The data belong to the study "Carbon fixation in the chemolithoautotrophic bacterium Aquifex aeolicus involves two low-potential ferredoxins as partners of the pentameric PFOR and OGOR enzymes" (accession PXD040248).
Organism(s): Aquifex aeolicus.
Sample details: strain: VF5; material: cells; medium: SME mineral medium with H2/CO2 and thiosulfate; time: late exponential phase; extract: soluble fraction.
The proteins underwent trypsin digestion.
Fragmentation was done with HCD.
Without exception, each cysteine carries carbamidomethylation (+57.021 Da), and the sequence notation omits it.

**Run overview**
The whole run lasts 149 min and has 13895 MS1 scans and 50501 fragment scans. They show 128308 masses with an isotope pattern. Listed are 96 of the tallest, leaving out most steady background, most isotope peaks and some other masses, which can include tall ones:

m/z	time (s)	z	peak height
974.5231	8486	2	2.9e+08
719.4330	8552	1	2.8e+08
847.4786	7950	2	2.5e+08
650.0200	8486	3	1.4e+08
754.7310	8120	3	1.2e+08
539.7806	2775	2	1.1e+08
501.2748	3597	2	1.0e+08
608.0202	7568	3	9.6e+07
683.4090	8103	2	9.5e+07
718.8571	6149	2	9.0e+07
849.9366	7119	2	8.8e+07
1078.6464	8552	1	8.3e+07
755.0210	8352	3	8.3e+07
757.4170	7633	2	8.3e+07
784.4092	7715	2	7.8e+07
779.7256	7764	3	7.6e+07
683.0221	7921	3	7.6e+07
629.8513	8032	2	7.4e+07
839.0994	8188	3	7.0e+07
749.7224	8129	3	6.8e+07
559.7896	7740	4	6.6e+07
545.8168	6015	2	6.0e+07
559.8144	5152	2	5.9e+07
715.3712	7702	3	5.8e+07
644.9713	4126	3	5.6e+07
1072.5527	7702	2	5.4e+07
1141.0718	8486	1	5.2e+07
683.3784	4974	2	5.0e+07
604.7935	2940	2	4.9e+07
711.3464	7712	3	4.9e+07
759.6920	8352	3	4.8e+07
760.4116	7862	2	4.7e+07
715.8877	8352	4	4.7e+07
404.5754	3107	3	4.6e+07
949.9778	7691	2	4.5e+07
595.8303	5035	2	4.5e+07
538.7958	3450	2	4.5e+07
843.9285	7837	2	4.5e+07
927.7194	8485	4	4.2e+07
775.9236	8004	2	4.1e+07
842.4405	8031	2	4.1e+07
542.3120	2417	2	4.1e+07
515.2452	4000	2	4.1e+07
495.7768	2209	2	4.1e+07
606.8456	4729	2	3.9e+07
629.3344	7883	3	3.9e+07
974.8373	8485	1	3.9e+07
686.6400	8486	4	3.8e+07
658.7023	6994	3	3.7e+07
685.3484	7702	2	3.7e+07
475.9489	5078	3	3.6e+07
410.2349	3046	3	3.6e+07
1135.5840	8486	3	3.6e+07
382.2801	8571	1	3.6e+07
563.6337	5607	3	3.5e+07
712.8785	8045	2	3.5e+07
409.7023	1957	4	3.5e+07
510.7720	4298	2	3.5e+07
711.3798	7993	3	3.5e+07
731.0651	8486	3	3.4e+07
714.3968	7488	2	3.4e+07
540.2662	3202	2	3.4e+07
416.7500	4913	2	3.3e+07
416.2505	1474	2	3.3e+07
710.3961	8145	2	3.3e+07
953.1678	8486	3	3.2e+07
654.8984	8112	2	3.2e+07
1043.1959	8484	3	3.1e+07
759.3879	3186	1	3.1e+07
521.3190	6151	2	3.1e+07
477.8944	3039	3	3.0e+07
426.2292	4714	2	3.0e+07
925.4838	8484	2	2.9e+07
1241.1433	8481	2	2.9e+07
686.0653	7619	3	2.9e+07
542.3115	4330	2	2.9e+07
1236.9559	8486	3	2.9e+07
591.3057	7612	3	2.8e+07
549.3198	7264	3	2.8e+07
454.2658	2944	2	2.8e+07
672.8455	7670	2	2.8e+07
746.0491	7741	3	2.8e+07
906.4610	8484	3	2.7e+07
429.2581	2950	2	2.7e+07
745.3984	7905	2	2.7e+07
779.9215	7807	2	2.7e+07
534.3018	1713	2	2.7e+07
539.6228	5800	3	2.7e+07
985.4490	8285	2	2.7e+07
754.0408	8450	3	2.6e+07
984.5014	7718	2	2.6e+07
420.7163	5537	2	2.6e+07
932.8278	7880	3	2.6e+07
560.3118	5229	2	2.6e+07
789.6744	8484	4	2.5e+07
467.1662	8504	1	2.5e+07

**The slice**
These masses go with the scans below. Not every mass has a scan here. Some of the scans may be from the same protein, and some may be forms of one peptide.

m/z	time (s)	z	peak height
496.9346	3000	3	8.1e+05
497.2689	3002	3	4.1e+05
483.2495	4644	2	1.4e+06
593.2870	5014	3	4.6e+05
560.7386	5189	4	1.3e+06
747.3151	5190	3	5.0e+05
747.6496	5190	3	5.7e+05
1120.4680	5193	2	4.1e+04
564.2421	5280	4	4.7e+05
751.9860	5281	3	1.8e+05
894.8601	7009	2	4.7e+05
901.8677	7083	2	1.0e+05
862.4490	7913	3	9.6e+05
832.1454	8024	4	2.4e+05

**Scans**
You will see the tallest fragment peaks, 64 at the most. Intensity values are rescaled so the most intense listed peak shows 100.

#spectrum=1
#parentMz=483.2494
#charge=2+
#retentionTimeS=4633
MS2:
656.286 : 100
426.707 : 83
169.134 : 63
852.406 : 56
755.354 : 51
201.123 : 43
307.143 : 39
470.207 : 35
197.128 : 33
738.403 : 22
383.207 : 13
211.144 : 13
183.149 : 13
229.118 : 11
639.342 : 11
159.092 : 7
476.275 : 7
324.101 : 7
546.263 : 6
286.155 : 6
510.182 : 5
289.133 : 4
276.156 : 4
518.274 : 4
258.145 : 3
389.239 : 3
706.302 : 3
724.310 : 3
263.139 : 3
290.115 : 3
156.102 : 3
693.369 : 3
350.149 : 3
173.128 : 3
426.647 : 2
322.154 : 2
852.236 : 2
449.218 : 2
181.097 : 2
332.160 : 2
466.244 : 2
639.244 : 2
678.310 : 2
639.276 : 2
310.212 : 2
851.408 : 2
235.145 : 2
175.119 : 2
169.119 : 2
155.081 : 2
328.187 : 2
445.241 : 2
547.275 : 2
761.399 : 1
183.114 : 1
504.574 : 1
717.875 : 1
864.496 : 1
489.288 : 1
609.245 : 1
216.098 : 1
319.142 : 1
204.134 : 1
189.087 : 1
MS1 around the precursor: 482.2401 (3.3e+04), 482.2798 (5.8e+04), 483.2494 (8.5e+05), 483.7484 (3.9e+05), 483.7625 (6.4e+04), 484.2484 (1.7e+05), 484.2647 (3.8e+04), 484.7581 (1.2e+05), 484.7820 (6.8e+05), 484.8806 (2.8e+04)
Assignments: imm W 159.092; internal-PV-CO 169.134; a2 183.149; internal-PV 197.128; b2 211.144; internal-VW 286.155; y2-H2O 289.133; y2-NH3 290.115; y2 307.143; b3 310.212; internal-WY-CO 322.154; internal-YC 324.101; internal-WY 350.149; internal-PVW 383.207; y6^2 426.707; internal-VWY 449.218; y3 470.207; internal-WYC 510.182; internal-VWYC 609.245; y4 656.286; internal-PVWYC 706.302; y5 755.354; y6 852.406
Proposed peptide: IPVWYCK (prob. 0.99)

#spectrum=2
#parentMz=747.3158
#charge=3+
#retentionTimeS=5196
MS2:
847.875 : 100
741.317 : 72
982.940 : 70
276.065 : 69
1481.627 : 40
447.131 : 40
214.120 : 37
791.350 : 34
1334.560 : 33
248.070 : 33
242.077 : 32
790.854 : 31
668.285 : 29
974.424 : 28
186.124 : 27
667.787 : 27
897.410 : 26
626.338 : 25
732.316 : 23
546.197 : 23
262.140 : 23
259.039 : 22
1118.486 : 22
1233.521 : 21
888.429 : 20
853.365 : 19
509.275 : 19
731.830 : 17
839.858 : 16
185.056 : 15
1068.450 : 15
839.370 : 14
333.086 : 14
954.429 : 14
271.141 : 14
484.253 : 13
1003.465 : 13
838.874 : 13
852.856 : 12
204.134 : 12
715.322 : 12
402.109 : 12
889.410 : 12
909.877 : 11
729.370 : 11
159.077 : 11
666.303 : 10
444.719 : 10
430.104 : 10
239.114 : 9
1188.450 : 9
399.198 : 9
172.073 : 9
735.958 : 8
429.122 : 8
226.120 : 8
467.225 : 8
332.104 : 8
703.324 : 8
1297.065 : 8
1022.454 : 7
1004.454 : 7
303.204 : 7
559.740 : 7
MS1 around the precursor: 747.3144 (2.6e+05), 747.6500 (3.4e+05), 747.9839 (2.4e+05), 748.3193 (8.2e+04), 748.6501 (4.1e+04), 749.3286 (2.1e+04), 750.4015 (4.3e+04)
Assignments: internal-GN 172.073; internal-NV-CO 186.124; internal-NV 214.120; a2 248.070; y2 262.140; internal-GNV 271.141; b2 276.065; internal-CGN 332.104; b3 333.086; y3 399.198; b4-H2O 429.122; b4-NH3 430.104; y7^2 444.719; b4 447.131; b5 546.197; y9^2 559.740; y5 626.338; y11^2 667.787; y11^2 M+1 668.285; y12-H2O^2 732.316; y12^2 741.317; y13^2 790.854; y13^2 M+1 791.350; y14-H2O^2 838.874; y14-H2O^2 M+1 839.370; y14^2 847.875; y7 888.429; y15^2 897.410; y16^2 954.429; y17-NH3^2 974.424; y17^2 982.940; y8 1003.465; y9 1118.486; y10 1233.521; y11 1334.560; y12 1481.627
Proposed peptide: DCGNVNVFTDDDFDRAHDK (prob. 0.99)

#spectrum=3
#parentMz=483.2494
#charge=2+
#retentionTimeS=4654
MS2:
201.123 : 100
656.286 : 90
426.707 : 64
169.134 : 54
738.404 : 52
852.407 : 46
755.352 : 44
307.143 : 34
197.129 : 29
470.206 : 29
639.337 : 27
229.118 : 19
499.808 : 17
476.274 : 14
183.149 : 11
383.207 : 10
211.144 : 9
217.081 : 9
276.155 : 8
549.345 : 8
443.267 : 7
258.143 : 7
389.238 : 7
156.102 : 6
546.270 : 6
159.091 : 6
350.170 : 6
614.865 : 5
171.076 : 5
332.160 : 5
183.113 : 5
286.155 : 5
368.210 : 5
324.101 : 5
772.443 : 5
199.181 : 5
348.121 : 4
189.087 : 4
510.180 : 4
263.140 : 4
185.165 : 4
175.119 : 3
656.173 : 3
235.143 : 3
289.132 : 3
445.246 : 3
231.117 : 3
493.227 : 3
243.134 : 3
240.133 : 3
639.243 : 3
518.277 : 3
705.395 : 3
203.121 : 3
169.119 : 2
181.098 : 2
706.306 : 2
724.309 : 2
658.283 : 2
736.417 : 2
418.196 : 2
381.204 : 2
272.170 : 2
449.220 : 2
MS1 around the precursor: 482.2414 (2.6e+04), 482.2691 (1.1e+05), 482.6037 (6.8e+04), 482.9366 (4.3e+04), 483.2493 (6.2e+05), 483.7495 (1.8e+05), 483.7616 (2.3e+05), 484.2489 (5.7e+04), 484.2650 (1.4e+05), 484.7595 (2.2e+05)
Same precursor as scan 1 and at about the same time. The peaks in common include that scan's b2, y2, y3, y4, y5, y6 and y6^2.
Assignments: imm W 159.091; a2 183.149; b2 211.144; y2-H2O 289.132; y2 307.143; internal-PVW 383.207; y6-NH3^2 418.196; y6^2 426.707; internal-VWY 449.220; y3 470.206; internal-WYC 510.180; internal-PVWY 546.270; y4 656.286; internal-PVWYC 706.306; y5 755.352; y6 852.407
Proposed peptide: IPVWYCK (prob. 0.99)

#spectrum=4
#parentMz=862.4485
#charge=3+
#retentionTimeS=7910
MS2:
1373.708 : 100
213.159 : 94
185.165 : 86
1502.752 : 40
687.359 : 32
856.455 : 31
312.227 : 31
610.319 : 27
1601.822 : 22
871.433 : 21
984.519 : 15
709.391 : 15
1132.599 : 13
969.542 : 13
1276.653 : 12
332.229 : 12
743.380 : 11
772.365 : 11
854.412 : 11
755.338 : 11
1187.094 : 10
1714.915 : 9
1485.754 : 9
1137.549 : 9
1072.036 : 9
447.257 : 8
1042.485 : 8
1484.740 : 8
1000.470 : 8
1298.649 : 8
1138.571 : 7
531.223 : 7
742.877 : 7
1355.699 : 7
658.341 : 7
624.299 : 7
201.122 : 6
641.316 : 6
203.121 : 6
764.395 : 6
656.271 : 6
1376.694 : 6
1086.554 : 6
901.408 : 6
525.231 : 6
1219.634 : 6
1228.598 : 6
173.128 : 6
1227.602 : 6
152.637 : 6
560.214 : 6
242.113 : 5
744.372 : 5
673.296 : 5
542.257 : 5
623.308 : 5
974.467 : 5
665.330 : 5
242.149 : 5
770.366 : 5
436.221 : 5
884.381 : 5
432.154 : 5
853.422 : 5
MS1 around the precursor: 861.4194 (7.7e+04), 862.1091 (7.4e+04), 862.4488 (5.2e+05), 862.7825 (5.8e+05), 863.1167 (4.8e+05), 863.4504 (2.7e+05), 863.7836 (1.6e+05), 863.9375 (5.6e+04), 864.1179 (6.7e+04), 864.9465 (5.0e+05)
Assignments: a2 185.165; b2 213.159; internal-PGS 242.113; internal-QL 242.149; b3 312.227; y3 332.229; internal-MGNE 432.154; y4 447.257; internal-FVYD 525.231; y5 610.319; internal-PGSYLF 665.330; y12^2 687.359; y6 709.391; y13-H2O^2 742.877; b7 743.380; b8-H2O 853.422; b8-NH3 854.412; y7 856.455; b8 871.433; y8 969.542; b9 984.519; y19^2 1072.036; y9 1132.599; y20^2 1137.549; y21^2 1187.094; y10 1219.634; y11 1276.653; y12-H2O 1355.699; y12 1373.708; y13-H2O 1484.740; y13-H2O M+1 1485.754; y13 1502.752; y14 1601.822; y15 1714.915
Proposed peptide: IVVMGNEQLVEPGSYLFVYDGKK (prob. 0.99)

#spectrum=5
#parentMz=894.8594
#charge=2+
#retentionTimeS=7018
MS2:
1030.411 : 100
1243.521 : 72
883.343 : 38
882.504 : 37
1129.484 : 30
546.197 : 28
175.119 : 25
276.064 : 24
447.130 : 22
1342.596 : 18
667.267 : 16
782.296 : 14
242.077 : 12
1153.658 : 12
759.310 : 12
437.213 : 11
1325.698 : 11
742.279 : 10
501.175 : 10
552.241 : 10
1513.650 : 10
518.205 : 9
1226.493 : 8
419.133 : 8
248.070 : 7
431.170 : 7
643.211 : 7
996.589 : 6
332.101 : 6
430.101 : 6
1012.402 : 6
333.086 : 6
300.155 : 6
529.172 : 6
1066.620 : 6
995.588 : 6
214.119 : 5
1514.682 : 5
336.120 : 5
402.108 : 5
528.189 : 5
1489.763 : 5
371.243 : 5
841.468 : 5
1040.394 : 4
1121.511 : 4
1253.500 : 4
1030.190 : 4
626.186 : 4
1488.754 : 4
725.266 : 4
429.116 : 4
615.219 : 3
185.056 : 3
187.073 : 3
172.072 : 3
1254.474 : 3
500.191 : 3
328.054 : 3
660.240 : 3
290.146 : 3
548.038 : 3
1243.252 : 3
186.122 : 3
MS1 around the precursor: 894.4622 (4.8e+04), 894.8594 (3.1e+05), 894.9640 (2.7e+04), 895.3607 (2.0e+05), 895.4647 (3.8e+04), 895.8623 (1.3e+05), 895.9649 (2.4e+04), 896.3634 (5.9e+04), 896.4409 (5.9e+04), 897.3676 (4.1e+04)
Relative to scan 2, this peptide measures about 451.22 Da lighter. The peaks in common include that scan's b2, b3, b4 and b5. Shifted by that mass: that scan's y5 to 175.119 (y1 here), y7 to 437.213 (y3 here), y8 to 552.241 (y4 here), y9 to 667.267 (y5 here), y10 to 782.296 (y6 here).
Assignments: internal-GN 172.072; y1 175.119; internal-NV-CO 186.122; internal-NV 214.119; a2 248.070; b2 276.064; y2 290.146; internal-CGN 332.101; b3 333.086; a4 419.133; b4-H2O 429.116; b4-NH3 430.101; internal-CGNV 431.170; y3 437.213; b4 447.130; a5 518.205; b5-H2O 528.189; b5-NH3 529.172; b5 546.197; y4 552.241; b6-NH3 643.211; b6 660.240; y5 667.267; b7-NH3 742.279; b7 759.310; y6 782.296; y7 883.343; y8-H2O 1012.402; y8 1030.411; y9 1129.484; y10-NH3 1226.493; y10 1243.521; y11 1342.596; y13 1513.650
Proposed peptide: DCGNVNVFTDDDFDR (prob. 0.99)

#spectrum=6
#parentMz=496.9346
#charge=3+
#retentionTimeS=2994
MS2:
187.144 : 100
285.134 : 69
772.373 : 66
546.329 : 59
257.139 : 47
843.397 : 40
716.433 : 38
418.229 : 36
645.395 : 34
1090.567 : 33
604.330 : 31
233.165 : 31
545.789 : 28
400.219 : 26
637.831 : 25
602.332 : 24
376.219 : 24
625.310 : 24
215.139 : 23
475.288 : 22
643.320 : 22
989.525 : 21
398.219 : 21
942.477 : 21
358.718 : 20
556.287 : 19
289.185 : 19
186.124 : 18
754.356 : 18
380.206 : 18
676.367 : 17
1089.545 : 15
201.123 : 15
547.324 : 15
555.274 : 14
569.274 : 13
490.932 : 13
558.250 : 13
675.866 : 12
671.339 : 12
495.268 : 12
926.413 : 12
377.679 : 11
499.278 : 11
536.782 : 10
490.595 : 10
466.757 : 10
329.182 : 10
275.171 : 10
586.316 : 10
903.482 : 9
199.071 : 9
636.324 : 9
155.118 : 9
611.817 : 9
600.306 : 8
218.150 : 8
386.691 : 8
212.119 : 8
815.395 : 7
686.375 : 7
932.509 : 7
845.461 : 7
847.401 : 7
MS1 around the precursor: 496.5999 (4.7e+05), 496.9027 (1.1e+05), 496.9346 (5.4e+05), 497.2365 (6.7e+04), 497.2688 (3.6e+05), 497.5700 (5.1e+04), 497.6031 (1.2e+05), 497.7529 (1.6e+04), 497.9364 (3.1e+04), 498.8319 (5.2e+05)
Assignments: a2 187.144; b2 215.139; y2 275.171; b7^2 329.182; y3 376.219; b8^2 386.691; y4 475.288; prec-H2O^3 490.932; b6 586.316; y5 604.330; y12^2 637.831; b8 772.373; y8 903.482; y10 1089.545
Proposed peptide: TLGKGEADLEVTQK (prob. 0.99)
Probable second peptide in the scan: HFITGSEAVKEAAK (3+), giving y2 218.150; b2 285.134; y3 289.185; b3 398.219; y4 418.229; b5 556.287; b6 643.320; y6 645.395; y7 716.433; b8 843.397; y9 932.509; y10 989.525; y11 1090.567

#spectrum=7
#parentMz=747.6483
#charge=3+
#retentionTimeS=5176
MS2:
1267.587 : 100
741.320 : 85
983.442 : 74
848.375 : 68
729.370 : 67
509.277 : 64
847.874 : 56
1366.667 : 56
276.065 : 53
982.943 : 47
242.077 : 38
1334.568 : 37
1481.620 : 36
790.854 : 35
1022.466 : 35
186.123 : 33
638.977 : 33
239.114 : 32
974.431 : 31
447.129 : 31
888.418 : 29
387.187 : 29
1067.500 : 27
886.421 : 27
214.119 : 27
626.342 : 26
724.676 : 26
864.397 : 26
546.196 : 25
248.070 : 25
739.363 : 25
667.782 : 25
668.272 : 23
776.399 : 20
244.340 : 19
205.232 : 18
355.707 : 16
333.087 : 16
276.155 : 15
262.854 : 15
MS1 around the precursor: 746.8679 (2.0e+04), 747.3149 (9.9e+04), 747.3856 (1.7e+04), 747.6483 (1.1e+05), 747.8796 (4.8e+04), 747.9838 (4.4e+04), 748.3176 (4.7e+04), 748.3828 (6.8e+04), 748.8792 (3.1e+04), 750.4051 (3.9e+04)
Assignments: a2 248.070; b2 276.065; b3 333.087; b4 447.129; b5 546.196; y5 626.342; y11^2 667.782; y12^2 741.320; y13^2 790.854; y14^2 847.874; y14^2 M+1 848.375; y7 888.418; y17-NH3^2 974.431; y17^2 982.943; y17^2 M+1 983.442; y11 1334.568; y12 1481.620
Proposed peptide: DCGNVNVFTDDDFDRAHDK isolated at M+1 (prob. 0.99)

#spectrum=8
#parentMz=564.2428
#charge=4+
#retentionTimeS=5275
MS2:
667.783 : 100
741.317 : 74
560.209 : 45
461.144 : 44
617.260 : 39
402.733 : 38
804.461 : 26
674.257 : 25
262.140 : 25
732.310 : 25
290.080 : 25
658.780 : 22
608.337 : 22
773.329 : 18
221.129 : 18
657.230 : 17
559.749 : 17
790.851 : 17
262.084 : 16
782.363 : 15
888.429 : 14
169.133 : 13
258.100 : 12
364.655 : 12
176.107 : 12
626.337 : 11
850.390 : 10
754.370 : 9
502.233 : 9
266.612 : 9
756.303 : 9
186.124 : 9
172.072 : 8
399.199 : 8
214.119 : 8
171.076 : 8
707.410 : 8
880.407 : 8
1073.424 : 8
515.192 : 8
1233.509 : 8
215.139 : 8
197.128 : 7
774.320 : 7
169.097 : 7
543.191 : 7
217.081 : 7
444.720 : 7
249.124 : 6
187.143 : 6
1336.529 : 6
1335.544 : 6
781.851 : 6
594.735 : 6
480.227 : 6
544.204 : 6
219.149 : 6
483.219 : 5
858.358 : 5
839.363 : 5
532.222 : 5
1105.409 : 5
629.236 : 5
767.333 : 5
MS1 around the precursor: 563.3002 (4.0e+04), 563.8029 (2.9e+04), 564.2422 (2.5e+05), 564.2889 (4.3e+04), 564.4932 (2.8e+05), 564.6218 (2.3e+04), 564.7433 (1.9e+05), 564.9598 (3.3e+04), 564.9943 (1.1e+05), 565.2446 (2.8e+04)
Assignments: no assignments
Proposed peptide: none found

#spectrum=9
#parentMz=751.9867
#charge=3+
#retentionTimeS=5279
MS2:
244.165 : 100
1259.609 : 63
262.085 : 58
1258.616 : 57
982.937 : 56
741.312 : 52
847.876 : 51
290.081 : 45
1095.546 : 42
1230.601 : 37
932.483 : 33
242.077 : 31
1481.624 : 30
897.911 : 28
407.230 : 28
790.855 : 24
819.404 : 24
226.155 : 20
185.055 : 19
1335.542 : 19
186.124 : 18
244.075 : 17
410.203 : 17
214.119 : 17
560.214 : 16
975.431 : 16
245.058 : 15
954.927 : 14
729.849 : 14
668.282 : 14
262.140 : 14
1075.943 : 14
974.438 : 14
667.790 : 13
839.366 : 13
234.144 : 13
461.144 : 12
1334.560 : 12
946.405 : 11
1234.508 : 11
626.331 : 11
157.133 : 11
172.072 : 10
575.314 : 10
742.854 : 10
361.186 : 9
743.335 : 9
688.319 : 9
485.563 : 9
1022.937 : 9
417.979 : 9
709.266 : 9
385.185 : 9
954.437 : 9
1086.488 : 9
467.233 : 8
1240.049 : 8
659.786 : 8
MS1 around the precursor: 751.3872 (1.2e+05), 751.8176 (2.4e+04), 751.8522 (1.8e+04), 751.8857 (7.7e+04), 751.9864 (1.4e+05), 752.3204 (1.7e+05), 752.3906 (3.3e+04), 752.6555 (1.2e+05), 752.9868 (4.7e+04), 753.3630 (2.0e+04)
Assignments: no assignments
Proposed peptide: no confident match

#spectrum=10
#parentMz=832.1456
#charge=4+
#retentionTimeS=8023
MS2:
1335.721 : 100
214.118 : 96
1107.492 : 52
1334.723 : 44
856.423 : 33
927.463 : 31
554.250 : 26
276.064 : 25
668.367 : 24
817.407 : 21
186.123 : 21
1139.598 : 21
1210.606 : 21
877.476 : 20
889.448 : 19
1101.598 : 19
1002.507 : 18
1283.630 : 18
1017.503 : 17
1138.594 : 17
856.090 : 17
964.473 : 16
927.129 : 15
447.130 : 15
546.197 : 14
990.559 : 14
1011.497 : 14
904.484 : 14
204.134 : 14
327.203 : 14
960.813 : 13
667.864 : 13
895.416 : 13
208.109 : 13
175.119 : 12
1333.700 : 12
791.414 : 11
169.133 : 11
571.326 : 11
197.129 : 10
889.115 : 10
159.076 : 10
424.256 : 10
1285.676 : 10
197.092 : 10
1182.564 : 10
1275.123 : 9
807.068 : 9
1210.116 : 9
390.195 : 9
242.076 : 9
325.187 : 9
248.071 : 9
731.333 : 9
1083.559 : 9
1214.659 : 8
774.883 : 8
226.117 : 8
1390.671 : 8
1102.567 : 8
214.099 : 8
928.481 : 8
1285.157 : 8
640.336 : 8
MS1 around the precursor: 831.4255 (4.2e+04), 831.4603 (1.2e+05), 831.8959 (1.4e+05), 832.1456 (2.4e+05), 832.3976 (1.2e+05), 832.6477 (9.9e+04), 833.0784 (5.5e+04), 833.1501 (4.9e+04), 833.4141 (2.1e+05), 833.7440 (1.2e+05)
Assignments: y2-H2O 186.123; y2 204.134; a2 248.071; b2 276.064; y4 390.195; b4 447.130; b5 546.197; y21^3 807.068; y22^3 856.090; y22^3 M+1 856.423; y8 877.476; y23^3 889.115; y23^3 M+1 889.448; y16-H2O^2 904.484; y24^3 927.129; y24^3 M+1 927.463; y9 990.559; y22-NH3^2 1275.123; y22^2 1283.630
Proposed peptide: DCGNVNVFTDDDFDRAHDKIIFNLIADGK isolated at M+1 (prob. 0.85)

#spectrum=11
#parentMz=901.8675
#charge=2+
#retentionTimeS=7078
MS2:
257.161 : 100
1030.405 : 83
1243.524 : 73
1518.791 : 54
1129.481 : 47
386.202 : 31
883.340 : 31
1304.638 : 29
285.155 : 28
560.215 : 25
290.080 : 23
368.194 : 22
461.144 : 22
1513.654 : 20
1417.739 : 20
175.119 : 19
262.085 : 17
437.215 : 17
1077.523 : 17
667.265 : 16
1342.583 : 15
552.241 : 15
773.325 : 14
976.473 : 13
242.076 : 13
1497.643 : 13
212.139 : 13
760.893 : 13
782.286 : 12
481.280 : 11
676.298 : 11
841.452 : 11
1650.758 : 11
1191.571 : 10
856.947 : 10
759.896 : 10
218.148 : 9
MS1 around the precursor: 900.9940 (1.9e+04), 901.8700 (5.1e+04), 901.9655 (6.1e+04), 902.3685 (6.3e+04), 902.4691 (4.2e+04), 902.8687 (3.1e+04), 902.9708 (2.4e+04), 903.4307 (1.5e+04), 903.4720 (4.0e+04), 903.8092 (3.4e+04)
Assignments: no assignments
Proposed peptide: not identified

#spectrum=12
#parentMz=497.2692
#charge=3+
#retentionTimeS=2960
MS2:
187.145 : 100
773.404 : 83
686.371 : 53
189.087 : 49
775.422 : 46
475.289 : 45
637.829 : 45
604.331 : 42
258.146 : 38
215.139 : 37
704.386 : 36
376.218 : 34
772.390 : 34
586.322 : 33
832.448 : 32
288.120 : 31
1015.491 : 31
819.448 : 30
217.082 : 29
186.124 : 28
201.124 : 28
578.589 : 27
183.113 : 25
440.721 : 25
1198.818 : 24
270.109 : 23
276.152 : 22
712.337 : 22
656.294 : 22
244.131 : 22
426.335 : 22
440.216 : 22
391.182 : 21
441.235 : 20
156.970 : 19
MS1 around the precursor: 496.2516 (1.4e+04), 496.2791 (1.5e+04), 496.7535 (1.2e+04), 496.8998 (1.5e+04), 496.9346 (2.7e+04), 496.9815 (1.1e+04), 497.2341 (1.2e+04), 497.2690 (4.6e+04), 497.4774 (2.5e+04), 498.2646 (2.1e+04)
Assignments: a2 187.145; b2 215.139; y2-NH3 258.146; y3 376.218; y4 475.289; b6 586.322; y5 604.331; y12^2 637.829; b8 772.390; y7 832.448; y9-NH3 1015.491
Proposed peptide: TLGKGEADLEVTQK isolated at M+1 (prob. 0.99)

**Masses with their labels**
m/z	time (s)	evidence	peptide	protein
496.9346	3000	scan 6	TLGKGEADLEVTQK	valS
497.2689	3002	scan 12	TLGKGEADLEVTQK isolated at M+1	valS
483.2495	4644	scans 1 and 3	IPVWYCK	valS
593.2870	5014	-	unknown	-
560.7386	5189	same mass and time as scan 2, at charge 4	DCGNVNVFTDDDFDRAHDK	valS
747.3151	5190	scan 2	DCGNVNVFTDDDFDRAHDK	valS
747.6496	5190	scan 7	DCGNVNVFTDDDFDRAHDK isolated at M+1	valS
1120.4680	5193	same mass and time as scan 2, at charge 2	DCGNVNVFTDDDFDRAHDK	valS
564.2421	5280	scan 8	unknown	-
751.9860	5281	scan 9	unknown	-
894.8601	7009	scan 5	DCGNVNVFTDDDFDR	valS
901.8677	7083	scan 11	unknown	-
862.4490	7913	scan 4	IVVMGNEQLVEPGSYLFVYDGKK	valS
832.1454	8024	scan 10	DCGNVNVFTDDDFDRAHDKIIFNLIADGK isolated at M+1	valS

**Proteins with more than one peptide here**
- Scans 1, 2, 3, 4, 5, 6, 7, 10 and 12: 6 peptides of Valine--tRNA ligase (valS, O67411). These scans cover residues 485-507, 523-536 and 588-623 of its 1165 residues.